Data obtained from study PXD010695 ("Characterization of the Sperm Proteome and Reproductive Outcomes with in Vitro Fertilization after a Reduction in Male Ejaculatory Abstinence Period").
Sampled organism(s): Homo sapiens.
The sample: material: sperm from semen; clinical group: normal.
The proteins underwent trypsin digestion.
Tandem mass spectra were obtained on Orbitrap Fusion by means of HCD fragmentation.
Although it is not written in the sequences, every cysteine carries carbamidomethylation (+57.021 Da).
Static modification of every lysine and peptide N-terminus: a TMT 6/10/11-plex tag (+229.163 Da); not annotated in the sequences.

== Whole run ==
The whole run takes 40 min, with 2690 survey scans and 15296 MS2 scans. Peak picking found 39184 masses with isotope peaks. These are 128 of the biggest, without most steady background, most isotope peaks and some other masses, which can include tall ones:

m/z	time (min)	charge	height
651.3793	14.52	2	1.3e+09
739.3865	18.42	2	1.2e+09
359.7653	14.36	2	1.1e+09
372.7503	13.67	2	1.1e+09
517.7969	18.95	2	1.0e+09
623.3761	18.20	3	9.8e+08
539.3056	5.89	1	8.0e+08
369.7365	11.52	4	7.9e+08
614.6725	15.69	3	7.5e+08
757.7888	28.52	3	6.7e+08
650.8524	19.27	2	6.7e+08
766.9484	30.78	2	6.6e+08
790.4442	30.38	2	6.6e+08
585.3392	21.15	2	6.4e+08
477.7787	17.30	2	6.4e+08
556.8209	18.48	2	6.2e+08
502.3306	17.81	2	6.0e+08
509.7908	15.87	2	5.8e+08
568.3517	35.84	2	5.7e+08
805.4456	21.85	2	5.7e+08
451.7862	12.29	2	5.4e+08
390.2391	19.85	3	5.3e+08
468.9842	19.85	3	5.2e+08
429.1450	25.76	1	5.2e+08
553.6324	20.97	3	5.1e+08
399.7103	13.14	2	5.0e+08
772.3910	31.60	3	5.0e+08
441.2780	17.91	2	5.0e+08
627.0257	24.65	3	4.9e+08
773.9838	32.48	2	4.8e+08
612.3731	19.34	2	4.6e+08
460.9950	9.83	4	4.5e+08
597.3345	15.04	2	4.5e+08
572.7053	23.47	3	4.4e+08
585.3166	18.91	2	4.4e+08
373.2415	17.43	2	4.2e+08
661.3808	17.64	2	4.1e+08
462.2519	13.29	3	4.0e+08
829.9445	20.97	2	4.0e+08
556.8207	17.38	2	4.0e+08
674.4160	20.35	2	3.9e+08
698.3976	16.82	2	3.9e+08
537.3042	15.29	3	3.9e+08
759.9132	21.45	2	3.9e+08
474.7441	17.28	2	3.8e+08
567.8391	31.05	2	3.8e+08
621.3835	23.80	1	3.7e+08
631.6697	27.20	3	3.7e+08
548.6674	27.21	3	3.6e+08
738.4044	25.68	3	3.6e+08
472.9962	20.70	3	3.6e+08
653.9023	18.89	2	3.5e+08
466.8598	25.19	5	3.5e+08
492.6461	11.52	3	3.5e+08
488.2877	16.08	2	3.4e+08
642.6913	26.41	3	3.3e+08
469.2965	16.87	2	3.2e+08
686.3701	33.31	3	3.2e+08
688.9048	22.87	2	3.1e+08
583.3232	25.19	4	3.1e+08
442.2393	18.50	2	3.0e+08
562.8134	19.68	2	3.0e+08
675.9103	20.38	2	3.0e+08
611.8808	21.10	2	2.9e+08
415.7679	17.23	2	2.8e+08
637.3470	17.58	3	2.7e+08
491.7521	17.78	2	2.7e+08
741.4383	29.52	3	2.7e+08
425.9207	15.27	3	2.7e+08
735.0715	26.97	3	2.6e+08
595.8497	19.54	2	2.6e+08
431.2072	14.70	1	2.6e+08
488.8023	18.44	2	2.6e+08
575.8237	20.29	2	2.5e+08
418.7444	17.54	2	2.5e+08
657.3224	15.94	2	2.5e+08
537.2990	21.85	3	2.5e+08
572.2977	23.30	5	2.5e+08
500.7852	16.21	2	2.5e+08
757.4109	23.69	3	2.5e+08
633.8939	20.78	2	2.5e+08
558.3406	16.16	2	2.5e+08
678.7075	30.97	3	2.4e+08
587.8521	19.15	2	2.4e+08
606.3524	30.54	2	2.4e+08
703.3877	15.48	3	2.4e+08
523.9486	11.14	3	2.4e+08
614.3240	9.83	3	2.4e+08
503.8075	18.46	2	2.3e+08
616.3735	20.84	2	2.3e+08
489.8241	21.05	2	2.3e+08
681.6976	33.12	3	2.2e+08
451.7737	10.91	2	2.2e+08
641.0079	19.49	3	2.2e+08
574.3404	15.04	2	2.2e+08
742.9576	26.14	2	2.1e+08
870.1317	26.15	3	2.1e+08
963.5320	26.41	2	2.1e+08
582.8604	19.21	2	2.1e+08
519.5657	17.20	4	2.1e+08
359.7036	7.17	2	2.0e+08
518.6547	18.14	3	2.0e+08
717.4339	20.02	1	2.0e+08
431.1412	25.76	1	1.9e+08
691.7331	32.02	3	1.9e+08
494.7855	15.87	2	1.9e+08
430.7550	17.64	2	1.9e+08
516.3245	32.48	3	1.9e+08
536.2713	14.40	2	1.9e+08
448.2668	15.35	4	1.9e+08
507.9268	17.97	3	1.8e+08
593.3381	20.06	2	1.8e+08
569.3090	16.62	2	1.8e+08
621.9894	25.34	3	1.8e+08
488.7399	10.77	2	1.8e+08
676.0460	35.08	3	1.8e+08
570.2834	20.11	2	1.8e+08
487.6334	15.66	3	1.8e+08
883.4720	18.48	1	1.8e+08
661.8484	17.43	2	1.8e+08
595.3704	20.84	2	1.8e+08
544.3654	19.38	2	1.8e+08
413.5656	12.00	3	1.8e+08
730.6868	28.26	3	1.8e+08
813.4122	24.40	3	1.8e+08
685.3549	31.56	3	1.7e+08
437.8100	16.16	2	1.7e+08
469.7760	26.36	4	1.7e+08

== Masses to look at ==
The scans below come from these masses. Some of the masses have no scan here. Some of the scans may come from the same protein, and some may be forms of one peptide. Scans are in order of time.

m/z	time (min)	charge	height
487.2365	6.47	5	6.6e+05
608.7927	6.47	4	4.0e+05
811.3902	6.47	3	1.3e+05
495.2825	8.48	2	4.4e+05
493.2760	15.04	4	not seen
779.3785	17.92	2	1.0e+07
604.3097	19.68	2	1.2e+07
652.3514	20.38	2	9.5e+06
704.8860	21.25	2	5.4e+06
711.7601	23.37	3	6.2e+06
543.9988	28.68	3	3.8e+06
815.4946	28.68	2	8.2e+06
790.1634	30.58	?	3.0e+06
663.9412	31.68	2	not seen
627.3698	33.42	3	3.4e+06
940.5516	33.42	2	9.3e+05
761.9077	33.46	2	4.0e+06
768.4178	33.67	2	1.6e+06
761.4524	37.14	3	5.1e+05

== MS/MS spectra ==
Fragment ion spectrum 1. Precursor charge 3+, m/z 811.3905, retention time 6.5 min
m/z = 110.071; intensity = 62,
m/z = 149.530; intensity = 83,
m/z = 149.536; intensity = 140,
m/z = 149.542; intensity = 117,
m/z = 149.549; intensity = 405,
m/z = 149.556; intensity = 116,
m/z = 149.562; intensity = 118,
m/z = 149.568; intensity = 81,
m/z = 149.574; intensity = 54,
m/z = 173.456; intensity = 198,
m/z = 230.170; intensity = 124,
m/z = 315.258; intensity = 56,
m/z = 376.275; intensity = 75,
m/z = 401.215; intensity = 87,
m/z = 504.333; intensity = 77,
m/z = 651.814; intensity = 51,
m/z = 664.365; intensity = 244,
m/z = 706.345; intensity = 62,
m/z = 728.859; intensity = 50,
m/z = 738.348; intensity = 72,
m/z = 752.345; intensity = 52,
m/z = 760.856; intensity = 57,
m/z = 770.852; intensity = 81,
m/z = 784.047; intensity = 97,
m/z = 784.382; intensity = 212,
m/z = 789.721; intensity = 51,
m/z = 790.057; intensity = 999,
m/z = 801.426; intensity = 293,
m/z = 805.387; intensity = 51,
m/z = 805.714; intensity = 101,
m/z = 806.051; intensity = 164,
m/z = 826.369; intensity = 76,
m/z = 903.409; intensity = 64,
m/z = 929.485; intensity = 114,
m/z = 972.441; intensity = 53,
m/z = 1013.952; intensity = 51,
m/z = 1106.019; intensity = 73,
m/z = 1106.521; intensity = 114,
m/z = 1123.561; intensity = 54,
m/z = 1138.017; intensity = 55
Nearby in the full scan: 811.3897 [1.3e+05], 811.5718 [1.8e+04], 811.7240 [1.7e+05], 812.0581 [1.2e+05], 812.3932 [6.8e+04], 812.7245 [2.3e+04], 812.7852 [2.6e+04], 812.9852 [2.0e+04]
Assignment: LM(+15.99)HHQGECAGHQHCQK (0.99)
Fragment ions:
* 790.057 = precursor-CH4SO³⁺
* 801.426 = y4
* 664.365 = y3
* 806.051 = precursor-NH3³⁺ M+1
* 230.170 = cleaved tag
* 929.485 = y5
* 805.714 = precursor-NH3³⁺
* 401.215 = y4²⁺
* 770.852 = y11²⁺
* 504.333 = y2
* 826.369 = y12-NH3²⁺
* 376.275 = y1
* 903.409 = y13²⁺
* 110.071 = H immonium
* 315.258 = a1
* 1123.561 = y7
* 752.345 = b11²⁺
* 805.387 = precursor-H2O³⁺

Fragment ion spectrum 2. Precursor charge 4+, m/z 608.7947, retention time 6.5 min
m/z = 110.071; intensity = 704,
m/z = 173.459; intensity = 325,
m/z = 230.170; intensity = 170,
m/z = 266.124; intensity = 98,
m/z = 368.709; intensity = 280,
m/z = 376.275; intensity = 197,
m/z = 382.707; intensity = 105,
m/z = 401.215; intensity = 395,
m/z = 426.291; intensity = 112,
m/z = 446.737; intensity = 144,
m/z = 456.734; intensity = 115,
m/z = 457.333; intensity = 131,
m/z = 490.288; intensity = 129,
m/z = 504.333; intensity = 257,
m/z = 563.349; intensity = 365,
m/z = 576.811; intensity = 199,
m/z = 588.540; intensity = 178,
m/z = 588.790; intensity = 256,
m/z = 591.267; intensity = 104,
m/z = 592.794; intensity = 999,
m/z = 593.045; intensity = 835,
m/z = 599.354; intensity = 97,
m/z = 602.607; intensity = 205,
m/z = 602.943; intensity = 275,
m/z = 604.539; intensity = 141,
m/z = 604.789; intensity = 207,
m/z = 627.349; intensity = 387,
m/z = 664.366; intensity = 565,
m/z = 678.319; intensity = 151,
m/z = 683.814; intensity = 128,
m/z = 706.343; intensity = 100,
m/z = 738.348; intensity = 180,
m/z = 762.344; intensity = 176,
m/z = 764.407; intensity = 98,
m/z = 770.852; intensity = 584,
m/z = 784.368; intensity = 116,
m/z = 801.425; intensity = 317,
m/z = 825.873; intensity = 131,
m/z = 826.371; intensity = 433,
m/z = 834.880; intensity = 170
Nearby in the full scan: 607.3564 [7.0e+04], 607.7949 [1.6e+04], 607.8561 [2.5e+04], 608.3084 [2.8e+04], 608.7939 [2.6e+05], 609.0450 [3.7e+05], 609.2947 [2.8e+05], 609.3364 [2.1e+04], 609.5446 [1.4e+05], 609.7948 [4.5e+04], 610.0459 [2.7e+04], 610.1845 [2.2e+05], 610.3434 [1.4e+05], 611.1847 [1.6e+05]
The same neutral mass as scan 1, at another charge and at about the same time. Shared peaks include scan 1's y1, y2, y3, y4, y4²⁺ and y11²⁺.
Assignment: LM(+15.99)HHQGECAGHQHCQK (0.99)
Fragment ions:
* 592.794 = precursor-CH4SO⁴⁺
* 593.045 = precursor-CH4SO⁴⁺ M+1
* 110.071 = H immonium
* 770.852 = y11²⁺
* 664.366 = y3
* 826.371 = y12-NH3²⁺
* 401.215 = y4²⁺
* 627.349 = b3
* 563.349 = b3-CH4SO
* 801.425 = y4
* 602.943 = y13³⁺ M+1
* 504.333 = y2
* 604.789 = precursor-NH3⁴⁺ M+1
* 602.607 = y13³⁺
* 376.275 = y1
* 762.344 = y11-NH3²⁺
* 230.170 = cleaved tag
* 834.880 = y12²⁺
* 446.737 = b5²⁺
* 604.539 = precursor-NH3⁴⁺
* 825.873 = y12-H2O²⁺
* 490.288 = b2
* 683.814 = b10²⁺
* 456.734 = y5-NH3²⁺
* 426.291 = b2-CH4SO
* 382.707 = b4²⁺
* 266.124 = internal HQ
* 764.407 = b4
* 599.354 = a3

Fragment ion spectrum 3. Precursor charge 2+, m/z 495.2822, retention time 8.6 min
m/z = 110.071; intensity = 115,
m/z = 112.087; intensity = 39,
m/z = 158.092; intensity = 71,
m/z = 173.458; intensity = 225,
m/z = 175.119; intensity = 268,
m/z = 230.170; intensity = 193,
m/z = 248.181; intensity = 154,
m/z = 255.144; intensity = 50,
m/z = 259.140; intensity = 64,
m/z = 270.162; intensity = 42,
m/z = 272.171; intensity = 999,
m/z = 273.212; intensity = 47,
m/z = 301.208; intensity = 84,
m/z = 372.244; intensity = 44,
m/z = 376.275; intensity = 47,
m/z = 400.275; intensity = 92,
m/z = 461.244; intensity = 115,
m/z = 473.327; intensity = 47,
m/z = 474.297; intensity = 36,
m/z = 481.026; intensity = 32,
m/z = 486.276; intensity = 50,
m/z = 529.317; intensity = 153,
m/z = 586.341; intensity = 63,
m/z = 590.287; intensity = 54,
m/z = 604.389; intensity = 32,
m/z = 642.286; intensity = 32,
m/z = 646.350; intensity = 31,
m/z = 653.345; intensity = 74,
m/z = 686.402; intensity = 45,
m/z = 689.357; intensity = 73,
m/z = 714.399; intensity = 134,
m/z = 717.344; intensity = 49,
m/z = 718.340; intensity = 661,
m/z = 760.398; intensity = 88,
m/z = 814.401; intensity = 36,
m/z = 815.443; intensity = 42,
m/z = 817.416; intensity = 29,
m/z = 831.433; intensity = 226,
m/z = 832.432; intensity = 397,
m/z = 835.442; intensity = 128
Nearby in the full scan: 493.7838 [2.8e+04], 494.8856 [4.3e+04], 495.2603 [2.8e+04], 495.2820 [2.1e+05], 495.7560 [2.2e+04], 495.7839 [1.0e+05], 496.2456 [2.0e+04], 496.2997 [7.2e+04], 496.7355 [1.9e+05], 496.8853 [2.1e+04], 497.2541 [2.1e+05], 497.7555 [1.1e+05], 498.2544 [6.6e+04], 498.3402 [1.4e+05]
Assignment: AVEGQTR (0.99)
Fragment ions:
* 175.119 = y1
* 230.170 = cleaved tag
* 529.317 = b3
* 714.399 = b5
* 461.244 = y4
* 400.275 = b2
* 301.208 = b1
* 689.357 = y6
* 158.092 = y1-NH3
* 259.140 = y2-NH3
* 586.341 = b4
* 590.287 = y5
* 486.276 = precursor-H2O²⁺
* 273.212 = a1
* 686.402 = a5
* 815.443 = b6
* 112.087 = R-NH3 immonium

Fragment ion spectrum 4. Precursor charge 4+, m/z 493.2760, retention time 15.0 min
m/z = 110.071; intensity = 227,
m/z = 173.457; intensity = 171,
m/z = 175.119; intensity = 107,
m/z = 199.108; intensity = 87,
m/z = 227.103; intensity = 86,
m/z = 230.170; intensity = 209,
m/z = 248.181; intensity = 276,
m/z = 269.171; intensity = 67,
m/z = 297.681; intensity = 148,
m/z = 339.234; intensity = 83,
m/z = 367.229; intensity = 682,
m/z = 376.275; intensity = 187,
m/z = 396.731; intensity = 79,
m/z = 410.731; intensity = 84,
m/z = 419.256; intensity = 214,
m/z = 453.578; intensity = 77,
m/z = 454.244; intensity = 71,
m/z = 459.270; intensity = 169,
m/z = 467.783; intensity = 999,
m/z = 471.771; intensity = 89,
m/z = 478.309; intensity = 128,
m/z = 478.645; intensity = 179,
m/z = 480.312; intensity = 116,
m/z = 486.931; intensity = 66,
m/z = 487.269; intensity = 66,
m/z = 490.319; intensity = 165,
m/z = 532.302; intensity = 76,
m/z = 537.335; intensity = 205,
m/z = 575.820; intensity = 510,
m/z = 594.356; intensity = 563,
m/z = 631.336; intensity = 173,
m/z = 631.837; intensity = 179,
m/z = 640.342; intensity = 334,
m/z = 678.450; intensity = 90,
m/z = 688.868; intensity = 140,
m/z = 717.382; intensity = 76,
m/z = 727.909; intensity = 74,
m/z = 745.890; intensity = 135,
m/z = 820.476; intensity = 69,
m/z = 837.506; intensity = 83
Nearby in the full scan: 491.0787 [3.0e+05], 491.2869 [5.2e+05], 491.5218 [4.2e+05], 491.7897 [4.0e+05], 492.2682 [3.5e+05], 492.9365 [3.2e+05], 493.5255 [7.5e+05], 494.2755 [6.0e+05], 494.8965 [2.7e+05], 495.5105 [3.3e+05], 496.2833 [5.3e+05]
Assignment: HIGGPESEPPQALRPR (0.99)
Fragment ions:
* 467.783 = y8²⁺
* 367.229 = b1
* 594.356 = b4
* 575.820 = y10²⁺
* 640.342 = y11²⁺
* 110.071 = H immonium
* 419.256 = y7²⁺
* 230.170 = cleaved tag
* 537.335 = b3
* 631.837 = y11-H2O²⁺ M+1
* 631.336 = y11-H2O²⁺
* 459.270 = y8-NH3²⁺
* 297.681 = b4²⁺
* 688.868 = y12²⁺
* 745.890 = y14²⁺
* 480.312 = b2
* 175.119 = y1
* 199.108 = internal PE-CO
* 227.103 = internal PE
* 410.731 = b6²⁺
* 339.234 = a1
* 837.506 = y7
* 532.302 = y9²⁺
* 717.382 = y13²⁺
* 454.244 = b7²⁺
* 820.476 = y7-NH3
* 269.171 = b3²⁺

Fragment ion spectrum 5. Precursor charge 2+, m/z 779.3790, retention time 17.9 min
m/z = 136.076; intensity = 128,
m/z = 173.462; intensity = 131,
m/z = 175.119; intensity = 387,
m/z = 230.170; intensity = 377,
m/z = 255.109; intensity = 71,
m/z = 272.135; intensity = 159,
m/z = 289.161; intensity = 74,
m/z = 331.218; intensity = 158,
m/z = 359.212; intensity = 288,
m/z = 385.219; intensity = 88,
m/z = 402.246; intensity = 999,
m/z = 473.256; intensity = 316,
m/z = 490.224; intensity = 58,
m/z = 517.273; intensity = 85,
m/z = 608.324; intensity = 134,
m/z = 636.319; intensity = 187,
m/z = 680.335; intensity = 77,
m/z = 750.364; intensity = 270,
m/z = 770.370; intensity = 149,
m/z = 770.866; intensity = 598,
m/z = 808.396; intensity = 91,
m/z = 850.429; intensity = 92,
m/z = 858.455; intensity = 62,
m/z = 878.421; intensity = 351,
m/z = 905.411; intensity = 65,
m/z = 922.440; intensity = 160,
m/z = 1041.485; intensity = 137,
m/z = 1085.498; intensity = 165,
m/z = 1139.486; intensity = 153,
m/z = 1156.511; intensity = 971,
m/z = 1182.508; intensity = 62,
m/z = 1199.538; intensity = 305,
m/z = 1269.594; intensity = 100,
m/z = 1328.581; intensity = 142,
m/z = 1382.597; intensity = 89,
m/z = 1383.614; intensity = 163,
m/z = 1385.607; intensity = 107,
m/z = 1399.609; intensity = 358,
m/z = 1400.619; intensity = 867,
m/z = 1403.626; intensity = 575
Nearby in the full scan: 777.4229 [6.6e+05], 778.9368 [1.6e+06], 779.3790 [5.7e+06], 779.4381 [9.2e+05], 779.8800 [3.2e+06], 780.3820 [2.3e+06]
Assignment: ENYNQYDLNR (0.99)
Fragment ions:
* 402.246 = y3
* 1156.511 = b7
* 770.866 = precursor-NH3²⁺
* 175.119 = y1
* 230.170 = cleaved tag
* 878.421 = b5
* 473.256 = b2
* 1199.538 = y9
* 359.212 = b1
* 750.364 = b4
* 636.319 = b3
* 1085.498 = y8
* 922.440 = y7
* 272.135 = y2-NH3
* 331.218 = a1
* 1139.486 = b7-NH3
* 770.370 = precursor-H2O²⁺
* 1041.485 = b6
* 608.324 = a3
* 136.076 = Y immonium
* 1269.594 = b8
* 850.429 = a5
* 808.396 = y6
* 385.219 = y3-NH3
* 517.273 = y4
* 680.335 = y5
* 289.161 = y2
* 905.411 = y7-NH3
* 1182.508 = y9-NH3

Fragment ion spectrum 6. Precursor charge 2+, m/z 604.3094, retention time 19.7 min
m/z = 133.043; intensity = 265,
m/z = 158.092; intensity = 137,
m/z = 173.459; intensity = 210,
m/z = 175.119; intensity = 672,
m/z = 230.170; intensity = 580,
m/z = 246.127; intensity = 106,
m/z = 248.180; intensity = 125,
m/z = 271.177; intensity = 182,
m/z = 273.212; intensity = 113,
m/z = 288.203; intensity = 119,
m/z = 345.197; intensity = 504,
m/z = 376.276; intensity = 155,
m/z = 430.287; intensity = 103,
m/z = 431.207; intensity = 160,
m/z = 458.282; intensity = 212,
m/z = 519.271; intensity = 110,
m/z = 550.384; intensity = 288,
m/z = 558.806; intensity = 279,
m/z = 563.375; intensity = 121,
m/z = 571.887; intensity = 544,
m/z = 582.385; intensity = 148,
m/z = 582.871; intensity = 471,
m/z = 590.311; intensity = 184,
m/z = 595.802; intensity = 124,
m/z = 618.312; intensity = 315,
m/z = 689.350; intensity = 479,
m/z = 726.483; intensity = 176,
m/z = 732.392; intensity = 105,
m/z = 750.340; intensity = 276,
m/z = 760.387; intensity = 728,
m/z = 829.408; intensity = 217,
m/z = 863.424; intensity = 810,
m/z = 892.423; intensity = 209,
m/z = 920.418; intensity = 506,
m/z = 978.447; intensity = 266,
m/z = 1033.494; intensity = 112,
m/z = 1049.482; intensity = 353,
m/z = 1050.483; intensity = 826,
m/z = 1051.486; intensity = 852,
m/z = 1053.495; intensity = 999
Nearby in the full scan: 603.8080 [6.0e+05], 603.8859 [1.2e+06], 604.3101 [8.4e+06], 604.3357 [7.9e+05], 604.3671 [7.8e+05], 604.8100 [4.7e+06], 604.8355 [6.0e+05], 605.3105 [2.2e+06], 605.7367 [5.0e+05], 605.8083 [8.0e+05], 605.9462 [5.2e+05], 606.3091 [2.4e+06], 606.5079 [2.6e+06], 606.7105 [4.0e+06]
Assignment: DLCAACLR (0.99)
Fragment ions:
* 863.424 = y7
* 760.387 = b5
* 175.119 = y1
* 230.170 = cleaved tag
* 920.418 = b6
* 345.197 = b1
* 689.350 = b4
* 618.312 = b3
* 750.340 = y6
* 133.043 = C(cam) immonium
* 458.282 = b2
* 892.423 = a6
* 590.311 = y5
* 271.177 = y2-NH3
* 431.207 = y3-NH3
* 158.092 = y1-NH3
* 595.802 = precursor-NH3²⁺
* 288.203 = y2
* 1033.494 = b7
* 519.271 = y4
* 732.392 = a5
* 430.287 = a2

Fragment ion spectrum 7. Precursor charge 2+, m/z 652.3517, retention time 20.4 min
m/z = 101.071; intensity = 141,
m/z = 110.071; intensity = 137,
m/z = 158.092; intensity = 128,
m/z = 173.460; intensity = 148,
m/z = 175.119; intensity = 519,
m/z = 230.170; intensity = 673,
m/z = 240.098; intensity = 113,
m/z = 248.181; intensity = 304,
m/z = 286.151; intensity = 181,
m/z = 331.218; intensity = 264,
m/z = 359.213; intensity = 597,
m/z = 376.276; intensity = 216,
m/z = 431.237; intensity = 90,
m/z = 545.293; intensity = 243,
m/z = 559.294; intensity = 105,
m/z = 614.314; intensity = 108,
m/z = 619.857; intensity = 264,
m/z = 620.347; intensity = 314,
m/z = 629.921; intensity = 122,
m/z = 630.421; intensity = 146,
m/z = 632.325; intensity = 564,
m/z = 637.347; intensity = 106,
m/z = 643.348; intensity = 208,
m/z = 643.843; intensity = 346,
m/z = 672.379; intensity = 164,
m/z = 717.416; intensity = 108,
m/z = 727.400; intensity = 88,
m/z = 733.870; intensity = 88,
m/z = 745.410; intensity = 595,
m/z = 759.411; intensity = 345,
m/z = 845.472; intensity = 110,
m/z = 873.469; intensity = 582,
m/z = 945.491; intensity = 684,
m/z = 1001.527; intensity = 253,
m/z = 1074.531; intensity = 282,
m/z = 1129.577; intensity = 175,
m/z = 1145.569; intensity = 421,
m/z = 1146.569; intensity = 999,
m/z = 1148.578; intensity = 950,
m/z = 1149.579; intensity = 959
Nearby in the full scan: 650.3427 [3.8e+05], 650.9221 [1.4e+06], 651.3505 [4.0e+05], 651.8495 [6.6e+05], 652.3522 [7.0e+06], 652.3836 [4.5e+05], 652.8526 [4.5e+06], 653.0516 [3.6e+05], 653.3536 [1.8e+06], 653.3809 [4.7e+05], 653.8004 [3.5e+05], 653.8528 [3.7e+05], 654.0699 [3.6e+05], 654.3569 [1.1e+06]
Assignment: EWSLQQQR (0.99)
Fragment ions:
* 945.491 = y7
* 230.170 = cleaved tag
* 359.213 = b1
* 745.410 = b4
* 873.469 = b5
* 632.325 = b3
* 175.119 = y1
* 643.843 = precursor-NH3²⁺
* 759.411 = y6
* 331.218 = a1
* 1001.527 = b6
* 545.293 = b2
* 643.348 = precursor-H2O²⁺
* 286.151 = y2-NH3
* 1129.577 = b7
* 672.379 = y5
* 101.071 = Q immonium
* 158.092 = y1-NH3
* 845.472 = a5
* 614.314 = b3-H2O
* 717.416 = a4
* 559.294 = y4
* 431.237 = y3
* 727.400 = b4-H2O

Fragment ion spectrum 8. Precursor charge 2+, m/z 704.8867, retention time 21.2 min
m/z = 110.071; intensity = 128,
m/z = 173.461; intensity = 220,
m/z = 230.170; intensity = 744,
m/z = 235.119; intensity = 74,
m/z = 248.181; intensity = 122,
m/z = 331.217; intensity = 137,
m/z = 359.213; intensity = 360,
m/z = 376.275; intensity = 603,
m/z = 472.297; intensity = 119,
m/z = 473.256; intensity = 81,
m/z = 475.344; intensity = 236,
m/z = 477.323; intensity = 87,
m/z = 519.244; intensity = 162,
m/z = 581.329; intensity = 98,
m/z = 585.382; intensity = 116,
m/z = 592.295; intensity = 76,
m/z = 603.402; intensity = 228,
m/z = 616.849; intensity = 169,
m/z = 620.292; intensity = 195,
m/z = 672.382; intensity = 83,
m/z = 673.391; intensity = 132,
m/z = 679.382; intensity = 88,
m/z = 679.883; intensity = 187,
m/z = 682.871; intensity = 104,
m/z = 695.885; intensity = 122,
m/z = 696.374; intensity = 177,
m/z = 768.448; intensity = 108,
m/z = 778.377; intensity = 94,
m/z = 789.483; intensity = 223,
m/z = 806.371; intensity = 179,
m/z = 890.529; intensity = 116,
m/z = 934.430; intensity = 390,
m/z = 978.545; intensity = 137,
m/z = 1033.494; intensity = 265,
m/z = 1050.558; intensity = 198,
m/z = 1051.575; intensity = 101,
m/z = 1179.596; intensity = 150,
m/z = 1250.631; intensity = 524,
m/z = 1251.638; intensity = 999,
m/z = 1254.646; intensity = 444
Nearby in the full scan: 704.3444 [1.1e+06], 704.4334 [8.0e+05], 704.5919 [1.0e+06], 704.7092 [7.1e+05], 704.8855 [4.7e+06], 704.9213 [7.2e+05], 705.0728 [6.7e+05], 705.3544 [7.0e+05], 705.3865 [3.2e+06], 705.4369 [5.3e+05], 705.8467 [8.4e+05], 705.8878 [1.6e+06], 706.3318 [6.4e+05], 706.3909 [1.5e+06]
Assignment: ECTWQVK (0.99)
Fragment ions:
* 230.170 = cleaved tag
* 376.275 = y1
* 934.430 = b5
* 359.213 = b1
* 1033.494 = b6
* 475.344 = y2
* 603.402 = y3
* 789.483 = y4
* 1050.558 = y6
* 620.292 = b3
* 806.371 = b4
* 696.374 = precursor-NH3²⁺
* 519.244 = b2
* 331.217 = a1
* 695.885 = precursor-H2O²⁺
* 890.529 = y5
* 778.377 = a4
* 592.295 = a3

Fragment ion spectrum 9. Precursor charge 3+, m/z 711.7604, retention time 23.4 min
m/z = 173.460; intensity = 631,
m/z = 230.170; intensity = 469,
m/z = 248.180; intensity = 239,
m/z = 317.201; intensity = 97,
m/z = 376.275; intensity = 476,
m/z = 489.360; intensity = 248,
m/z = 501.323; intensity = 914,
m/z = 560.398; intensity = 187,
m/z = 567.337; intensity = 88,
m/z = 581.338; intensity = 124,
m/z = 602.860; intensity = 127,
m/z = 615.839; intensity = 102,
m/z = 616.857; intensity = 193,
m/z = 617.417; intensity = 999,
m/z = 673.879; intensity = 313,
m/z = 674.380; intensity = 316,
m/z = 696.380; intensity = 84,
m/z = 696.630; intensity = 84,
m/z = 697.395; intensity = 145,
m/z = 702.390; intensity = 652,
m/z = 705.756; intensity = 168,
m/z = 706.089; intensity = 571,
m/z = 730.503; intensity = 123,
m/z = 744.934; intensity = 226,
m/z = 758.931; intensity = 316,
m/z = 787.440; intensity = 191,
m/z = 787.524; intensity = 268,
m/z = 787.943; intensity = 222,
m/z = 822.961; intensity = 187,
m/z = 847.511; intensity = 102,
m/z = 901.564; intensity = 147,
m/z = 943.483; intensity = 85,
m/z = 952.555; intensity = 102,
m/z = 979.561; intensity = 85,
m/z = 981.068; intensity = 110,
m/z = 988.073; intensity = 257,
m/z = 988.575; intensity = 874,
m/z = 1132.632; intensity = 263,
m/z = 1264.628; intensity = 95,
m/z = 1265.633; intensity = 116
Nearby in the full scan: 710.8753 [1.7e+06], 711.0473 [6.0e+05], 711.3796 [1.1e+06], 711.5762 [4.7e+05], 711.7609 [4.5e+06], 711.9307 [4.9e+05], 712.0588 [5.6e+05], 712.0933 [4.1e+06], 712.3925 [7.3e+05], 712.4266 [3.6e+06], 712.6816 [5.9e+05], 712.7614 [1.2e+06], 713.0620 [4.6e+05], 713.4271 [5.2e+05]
Assignment: SLKVDCANGIGALK (0.98)
Fragment ions:
* 617.417 = y4
* 501.323 = b5²⁺
* 702.390 = b9²⁺
* 706.089 = precursor-NH3³⁺
* 376.275 = y1
* 230.170 = cleaved tag
* 674.380 = b8²⁺ M+1
* 758.931 = b10²⁺
* 673.879 = b8²⁺
* 787.524 = y6
* 1132.632 = y9
* 489.360 = y2
* 787.943 = b11²⁺ M+1
* 616.857 = b7²⁺
* 787.440 = b11²⁺
* 560.398 = y3
* 822.961 = b12²⁺
* 705.756 = precursor-H2O³⁺
* 901.564 = y7
* 581.338 = b6²⁺
* 730.503 = y5
* 317.201 = b1

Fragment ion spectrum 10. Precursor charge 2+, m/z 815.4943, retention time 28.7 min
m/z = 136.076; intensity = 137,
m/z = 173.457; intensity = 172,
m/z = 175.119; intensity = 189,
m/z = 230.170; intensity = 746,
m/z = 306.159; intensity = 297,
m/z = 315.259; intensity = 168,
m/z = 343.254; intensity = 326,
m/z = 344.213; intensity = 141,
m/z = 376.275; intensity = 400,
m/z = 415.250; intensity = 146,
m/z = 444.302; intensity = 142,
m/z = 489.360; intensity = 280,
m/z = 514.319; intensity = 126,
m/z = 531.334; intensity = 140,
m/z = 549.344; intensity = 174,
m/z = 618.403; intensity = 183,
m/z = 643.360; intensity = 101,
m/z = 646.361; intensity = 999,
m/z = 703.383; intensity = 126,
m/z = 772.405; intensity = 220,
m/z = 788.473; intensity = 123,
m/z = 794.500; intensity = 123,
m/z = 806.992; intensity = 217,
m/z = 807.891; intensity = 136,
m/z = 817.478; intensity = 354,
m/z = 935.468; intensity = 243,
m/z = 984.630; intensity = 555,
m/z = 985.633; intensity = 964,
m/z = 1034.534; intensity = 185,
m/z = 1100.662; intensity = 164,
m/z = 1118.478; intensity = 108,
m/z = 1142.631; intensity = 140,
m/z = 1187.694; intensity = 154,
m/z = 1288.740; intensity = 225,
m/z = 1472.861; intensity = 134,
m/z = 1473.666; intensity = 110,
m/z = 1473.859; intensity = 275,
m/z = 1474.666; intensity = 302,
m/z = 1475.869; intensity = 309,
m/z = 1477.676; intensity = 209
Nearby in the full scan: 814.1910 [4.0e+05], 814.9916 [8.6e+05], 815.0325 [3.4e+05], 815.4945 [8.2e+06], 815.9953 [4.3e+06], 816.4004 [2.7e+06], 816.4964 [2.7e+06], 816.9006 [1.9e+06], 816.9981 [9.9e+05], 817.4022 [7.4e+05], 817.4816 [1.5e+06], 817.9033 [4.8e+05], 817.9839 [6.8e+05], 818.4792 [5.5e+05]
Assignment: LTSN(+0.98)GLPVELK (0.99)
Fragment ions:
* 646.361 = b4
* 230.170 = cleaved tag
* 984.630 = y7
* 376.275 = y1
* 343.254 = b1
* 489.360 = y2
* 618.403 = y3
* 315.259 = a1
* 444.302 = b2
* 531.334 = b3
* 703.383 = b5

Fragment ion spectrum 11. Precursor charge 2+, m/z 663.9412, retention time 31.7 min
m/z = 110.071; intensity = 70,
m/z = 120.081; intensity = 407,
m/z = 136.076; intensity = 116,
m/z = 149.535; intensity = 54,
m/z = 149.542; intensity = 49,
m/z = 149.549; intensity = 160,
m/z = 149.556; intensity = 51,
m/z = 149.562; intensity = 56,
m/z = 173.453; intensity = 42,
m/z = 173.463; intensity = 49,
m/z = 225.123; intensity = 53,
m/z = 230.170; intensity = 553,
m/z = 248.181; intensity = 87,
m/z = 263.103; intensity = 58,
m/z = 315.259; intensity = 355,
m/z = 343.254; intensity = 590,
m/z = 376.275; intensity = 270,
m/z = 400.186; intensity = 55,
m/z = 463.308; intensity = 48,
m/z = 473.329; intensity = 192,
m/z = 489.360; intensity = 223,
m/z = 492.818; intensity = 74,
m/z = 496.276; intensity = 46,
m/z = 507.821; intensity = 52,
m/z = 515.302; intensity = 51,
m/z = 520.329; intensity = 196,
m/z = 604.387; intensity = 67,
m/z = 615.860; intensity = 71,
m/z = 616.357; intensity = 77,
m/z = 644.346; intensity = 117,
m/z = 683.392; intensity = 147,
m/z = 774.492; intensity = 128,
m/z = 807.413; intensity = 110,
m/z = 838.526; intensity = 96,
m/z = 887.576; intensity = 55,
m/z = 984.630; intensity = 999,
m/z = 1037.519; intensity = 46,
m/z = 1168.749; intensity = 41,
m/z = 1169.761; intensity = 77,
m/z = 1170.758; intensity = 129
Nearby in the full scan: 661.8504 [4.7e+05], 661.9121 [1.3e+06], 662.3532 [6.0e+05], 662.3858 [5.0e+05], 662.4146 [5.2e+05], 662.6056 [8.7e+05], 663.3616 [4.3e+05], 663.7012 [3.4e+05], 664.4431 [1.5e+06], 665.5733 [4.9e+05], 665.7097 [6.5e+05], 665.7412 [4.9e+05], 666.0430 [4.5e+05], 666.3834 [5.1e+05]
Assignment: IPLGLDLK (0.99)
Fragment ions:
* 984.630 = y7
* 343.254 = b1
* 230.170 = cleaved tag
* 315.259 = a1
* 376.275 = y1
* 489.360 = y2
* 774.492 = y5
* 838.526 = b6
* 492.818 = y7²⁺
* 604.387 = y3
* 887.576 = y6
* 496.276 = internal PLGLD

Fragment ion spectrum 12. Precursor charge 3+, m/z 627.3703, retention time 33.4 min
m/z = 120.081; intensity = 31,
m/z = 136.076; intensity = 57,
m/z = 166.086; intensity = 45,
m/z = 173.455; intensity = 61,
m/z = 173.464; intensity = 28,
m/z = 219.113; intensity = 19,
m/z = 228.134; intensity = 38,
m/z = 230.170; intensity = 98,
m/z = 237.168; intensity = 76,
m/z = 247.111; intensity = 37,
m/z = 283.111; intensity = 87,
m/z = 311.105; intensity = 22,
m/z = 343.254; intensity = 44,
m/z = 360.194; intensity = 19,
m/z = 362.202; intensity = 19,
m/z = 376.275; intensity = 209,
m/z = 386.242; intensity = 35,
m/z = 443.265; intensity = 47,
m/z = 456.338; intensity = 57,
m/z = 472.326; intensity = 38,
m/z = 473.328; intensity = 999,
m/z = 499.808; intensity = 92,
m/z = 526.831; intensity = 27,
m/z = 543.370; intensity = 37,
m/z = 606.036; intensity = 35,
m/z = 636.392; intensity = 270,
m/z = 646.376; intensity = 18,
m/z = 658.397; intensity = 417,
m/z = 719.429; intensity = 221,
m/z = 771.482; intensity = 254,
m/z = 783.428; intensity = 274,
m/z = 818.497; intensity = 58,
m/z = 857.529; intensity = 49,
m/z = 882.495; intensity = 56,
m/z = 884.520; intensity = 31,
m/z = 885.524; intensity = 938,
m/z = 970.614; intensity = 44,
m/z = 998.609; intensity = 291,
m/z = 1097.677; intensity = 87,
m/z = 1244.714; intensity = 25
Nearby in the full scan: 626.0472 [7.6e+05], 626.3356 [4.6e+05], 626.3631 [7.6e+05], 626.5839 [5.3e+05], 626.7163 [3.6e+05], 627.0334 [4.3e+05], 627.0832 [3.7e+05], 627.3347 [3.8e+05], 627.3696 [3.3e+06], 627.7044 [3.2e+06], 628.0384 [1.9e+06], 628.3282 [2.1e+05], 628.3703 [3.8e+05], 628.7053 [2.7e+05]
Assignment: ILSDLNLVM(+15.99)YPK (0.99)
Fragment ions:
* 473.328 = y2
* 885.524 = b6
* 658.397 = b4
* 998.609 = b7
* 783.428 = y4
* 636.392 = y3
* 771.482 = b5
* 719.429 = y4-CH4SO
* 376.275 = y1
* 230.170 = cleaved tag
* 283.111 = internal M(+15.99)Y-CO
* 1097.677 = b8
* 237.168 = y2²⁺
* 818.497 = y5-CH4SO
* 456.338 = b2
* 136.076 = Y immonium
* 882.495 = y5
* 857.529 = a6
* 970.614 = a7
* 343.254 = b1
* 228.134 = internal LN
* 543.370 = b3
* 247.111 = internal VM(+15.99)
* 606.036 = precursor-CH4SO³⁺
* 1244.714 = b9
* 311.105 = internal M(+15.99)Y
* 360.194 = internal LVM(+15.99)

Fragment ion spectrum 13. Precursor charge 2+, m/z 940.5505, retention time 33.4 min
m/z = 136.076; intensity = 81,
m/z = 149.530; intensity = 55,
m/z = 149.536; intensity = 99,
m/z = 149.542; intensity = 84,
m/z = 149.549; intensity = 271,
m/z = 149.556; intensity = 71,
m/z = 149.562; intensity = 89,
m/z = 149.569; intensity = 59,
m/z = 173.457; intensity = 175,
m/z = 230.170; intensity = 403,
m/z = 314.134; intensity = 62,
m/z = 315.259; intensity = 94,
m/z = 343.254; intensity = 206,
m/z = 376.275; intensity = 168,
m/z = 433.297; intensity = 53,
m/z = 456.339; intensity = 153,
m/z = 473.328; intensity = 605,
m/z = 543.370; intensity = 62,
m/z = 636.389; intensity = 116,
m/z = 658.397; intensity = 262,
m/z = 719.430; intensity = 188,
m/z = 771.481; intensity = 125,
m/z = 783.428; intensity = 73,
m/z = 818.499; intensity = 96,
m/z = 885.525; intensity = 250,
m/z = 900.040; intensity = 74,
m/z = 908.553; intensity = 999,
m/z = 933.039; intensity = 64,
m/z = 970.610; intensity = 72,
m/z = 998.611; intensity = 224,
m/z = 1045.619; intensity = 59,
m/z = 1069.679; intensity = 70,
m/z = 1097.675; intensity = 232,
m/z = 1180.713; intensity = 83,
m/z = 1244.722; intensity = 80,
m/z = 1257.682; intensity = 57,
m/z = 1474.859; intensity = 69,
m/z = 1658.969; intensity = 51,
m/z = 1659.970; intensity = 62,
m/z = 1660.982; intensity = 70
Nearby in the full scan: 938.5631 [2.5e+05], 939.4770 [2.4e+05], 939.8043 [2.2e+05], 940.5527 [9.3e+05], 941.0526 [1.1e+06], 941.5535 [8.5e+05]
Same neutral mass as scan 12, at another charge and at about the same time. Shared peaks include scan 12's b6, b7, b8, b9, y1, y2, y3 and y4.
Assignment: ILSDLNLVM(+15.99)YPK (0.99)
Fragment ions:
* 908.553 = precursor-CH4SO²⁺
* 473.328 = y2
* 230.170 = cleaved tag
* 658.397 = b4
* 885.525 = b6
* 1097.675 = b8
* 998.611 = b7
* 343.254 = b1
* 719.430 = y4-CH4SO
* 376.275 = y1
* 456.339 = b2
* 771.481 = b5
* 636.389 = y3
* 818.499 = y5-CH4SO
* 315.259 = a1
* 1180.713 = b9-CH4SO
* 136.076 = Y immonium
* 1244.722 = b9
* 783.428 = y4
* 970.610 = a7
* 1069.679 = a8
* 543.370 = b3
* 1045.619 = y7-CH4SO

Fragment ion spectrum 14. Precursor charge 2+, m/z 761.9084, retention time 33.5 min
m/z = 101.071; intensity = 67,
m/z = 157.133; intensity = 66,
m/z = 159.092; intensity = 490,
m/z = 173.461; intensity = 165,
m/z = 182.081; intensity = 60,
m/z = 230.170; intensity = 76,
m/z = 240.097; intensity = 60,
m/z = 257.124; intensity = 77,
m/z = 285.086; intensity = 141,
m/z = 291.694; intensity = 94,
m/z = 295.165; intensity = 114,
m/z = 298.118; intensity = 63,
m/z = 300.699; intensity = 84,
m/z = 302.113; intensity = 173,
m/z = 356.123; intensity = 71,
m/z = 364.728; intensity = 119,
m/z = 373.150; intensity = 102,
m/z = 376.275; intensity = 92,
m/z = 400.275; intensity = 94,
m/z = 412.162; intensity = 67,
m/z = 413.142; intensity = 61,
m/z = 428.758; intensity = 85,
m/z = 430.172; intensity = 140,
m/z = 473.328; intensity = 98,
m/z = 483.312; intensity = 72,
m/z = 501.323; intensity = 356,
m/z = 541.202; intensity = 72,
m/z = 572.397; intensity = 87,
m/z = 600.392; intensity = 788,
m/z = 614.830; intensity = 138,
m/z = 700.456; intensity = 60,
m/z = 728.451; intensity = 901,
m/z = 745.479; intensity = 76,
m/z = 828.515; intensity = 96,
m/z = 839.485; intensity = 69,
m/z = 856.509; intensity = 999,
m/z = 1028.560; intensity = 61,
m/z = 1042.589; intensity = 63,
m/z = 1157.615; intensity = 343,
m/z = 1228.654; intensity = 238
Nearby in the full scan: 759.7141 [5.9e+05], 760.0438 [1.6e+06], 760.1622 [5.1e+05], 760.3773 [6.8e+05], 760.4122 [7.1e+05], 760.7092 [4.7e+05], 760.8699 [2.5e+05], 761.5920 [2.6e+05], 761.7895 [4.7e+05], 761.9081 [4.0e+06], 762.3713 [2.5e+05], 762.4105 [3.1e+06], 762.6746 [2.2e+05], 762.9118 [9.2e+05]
Assignment: GLTVQQWDALY (0.99)
Fragment ions:
* 856.509 = b6
* 728.451 = b5
* 600.392 = b4
* 159.092 = W immonium
* 501.323 = b3
* 1157.615 = b8
* 1228.654 = b9
* 302.113 = internal WD
* 430.172 = internal QWD
* 295.165 = y2
* 373.150 = internal WDA
* 473.328 = a3
* 828.515 = a6
* 400.275 = b2
* 572.397 = a4
* 257.124 = internal QQ
* 230.170 = cleaved tag
* 483.312 = b3-H2O
* 839.485 = b6-NH3
* 101.071 = Q immonium
* 1042.589 = b7
* 700.456 = a5
* 182.081 = y1

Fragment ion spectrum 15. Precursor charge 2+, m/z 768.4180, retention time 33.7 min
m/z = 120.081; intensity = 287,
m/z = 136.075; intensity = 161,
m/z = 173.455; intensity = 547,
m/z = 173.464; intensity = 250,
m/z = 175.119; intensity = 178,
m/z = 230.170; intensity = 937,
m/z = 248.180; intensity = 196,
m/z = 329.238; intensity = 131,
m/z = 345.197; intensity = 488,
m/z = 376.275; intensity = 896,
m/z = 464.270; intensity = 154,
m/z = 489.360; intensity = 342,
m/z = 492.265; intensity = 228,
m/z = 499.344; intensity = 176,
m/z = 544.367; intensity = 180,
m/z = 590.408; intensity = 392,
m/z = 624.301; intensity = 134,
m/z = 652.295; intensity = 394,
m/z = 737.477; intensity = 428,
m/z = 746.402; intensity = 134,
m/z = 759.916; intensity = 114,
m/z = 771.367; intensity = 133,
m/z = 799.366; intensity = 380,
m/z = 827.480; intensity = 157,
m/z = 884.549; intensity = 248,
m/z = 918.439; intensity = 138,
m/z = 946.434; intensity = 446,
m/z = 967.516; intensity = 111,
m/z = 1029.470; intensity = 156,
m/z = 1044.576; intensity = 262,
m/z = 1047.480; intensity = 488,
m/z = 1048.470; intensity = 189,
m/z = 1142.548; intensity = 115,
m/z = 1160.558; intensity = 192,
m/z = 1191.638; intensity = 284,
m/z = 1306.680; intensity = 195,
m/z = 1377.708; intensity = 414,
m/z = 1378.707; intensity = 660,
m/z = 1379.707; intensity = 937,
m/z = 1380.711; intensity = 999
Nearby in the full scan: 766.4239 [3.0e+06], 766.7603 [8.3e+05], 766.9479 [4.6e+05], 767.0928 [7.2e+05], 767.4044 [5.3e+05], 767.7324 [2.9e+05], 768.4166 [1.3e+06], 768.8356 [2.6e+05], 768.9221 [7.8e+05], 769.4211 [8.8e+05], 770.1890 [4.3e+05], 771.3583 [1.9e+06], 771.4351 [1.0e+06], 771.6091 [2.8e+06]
Assignment: DFCFFTIK (0.99)
Fragment ions:
* 230.170 = cleaved tag
* 376.275 = y1
* 345.197 = b1
* 1047.480 = b6
* 946.434 = b5
* 737.477 = y4
* 652.295 = b3
* 590.408 = y3
* 799.366 = b4
* 489.360 = y2
* 120.081 = F immonium
* 1191.638 = y7
* 1044.576 = y6
* 884.549 = y5
* 492.265 = b2
* 1160.558 = b7
* 1029.470 = b6-H2O
* 464.270 = a2
* 918.439 = a5
* 624.301 = a3
* 771.367 = a4
* 1142.548 = b7-H2O

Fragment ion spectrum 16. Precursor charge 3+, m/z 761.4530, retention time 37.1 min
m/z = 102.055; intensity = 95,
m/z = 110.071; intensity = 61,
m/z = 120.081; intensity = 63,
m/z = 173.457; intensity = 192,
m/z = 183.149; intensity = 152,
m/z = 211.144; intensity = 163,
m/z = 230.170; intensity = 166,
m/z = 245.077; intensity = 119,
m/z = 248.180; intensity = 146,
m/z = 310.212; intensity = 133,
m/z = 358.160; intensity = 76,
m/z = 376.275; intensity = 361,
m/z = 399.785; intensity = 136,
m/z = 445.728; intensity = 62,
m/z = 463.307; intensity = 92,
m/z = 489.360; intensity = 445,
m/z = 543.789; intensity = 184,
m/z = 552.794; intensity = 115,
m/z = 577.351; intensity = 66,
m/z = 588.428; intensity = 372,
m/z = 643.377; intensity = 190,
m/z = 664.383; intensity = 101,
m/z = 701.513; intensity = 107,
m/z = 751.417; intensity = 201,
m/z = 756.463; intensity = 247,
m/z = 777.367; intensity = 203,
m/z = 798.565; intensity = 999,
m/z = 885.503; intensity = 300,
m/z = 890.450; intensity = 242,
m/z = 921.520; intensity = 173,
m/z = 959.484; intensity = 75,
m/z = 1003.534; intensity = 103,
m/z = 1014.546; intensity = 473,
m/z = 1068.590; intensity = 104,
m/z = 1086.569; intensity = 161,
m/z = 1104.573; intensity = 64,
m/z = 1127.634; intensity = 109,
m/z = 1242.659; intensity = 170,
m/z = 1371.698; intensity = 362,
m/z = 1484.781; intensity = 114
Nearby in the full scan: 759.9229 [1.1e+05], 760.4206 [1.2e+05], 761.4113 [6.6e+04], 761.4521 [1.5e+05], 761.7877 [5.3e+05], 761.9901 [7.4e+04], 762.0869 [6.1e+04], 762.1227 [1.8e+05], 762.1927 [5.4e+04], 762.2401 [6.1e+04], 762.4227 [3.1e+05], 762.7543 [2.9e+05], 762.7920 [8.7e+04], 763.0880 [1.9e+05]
Assignment: LWNIEEIDEIPLVIK (0.99)
Fragment ions:
* 798.565 = y5
* 1014.546 = b6
* 489.360 = y2
* 588.428 = y3
* 1371.698 = b9
* 376.275 = y1
* 885.503 = b5
* 756.463 = b4
* 643.377 = b3
* 1242.659 = b8
* 230.170 = cleaved tag
* 211.144 = internal IP
* 183.149 = internal IP-CO
* 399.785 = y5²⁺
* 310.212 = internal PLV
* 245.077 = internal DE
* 1484.781 = b10
* 1127.634 = b7
* 701.513 = y4
* 102.055 = E immonium
* 358.160 = internal EID

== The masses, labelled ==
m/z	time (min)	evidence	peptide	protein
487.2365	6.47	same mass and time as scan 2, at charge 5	LM(+15.99)HHQGECAGHQHCQK	CAPZA3
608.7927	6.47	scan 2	LM(+15.99)HHQGECAGHQHCQK	CAPZA3
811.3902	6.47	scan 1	LM(+15.99)HHQGECAGHQHCQK	CAPZA3
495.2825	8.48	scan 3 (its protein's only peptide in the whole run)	AVEGQTR	NHERF2 (rests on one peptide)
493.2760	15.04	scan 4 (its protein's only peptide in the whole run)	HIGGPESEPPQALRPR	CLCC1 (rests on one peptide)
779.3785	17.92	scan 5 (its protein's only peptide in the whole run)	ENYNQYDLNR	CPM (rests on one peptide)
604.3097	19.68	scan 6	DLCAACLR	LRRC18
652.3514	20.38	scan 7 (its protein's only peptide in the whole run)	EWSLQQQR	RIBC2 (rests on one peptide)
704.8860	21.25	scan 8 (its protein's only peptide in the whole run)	ECTWQVK	ATP8B1 (rests on one peptide)
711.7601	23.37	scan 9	SLKVDCANGIGALK	PGM3
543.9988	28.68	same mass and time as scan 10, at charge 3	LTSN(+0.98)GLPVELK	LRRC18
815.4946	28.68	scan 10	LTSN(+0.98)GLPVELK	LRRC18
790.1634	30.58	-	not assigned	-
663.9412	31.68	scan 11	IPLGLDLK	SUGP2
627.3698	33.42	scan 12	ILSDLNLVM(+15.99)YPK	CAPZA3
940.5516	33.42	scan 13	ILSDLNLVM(+15.99)YPK	CAPZA3
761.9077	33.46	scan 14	GLTVQQWDALY	PGM3
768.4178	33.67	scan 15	DFCFFTIK	SUGP2
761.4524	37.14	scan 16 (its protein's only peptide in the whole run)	LWNIEEIDEIPLVIK	WDR88 (rests on one peptide)

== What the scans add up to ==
- Scans 1, 2, 12 and 13: 2 peptides of F-actin-capping protein subunit alpha-3 (CAPZA3, Q96KX2). These scans cover residues 43-58 and 272-283 of its 299 residues.
- Scans 6 and 10: 2 peptides of Leucine-rich repeat-containing protein 18 (LRRC18, Q8N456). These scans cover residues 108-118 and 205-212 of its 261 residues.
- Scans 9 and 14: 2 peptides of Phosphoacetylglucosamine mutase (PGM3, O95394). These scans cover residues 207-220 and 434-444 of its 542 residues.
- Scans 11 and 15: 2 peptides of SURP and G-patch domain-containing protein 2 (SUGP2, Q8IX01). These scans cover residues 298-305 and 379-386 of its 1082 residues.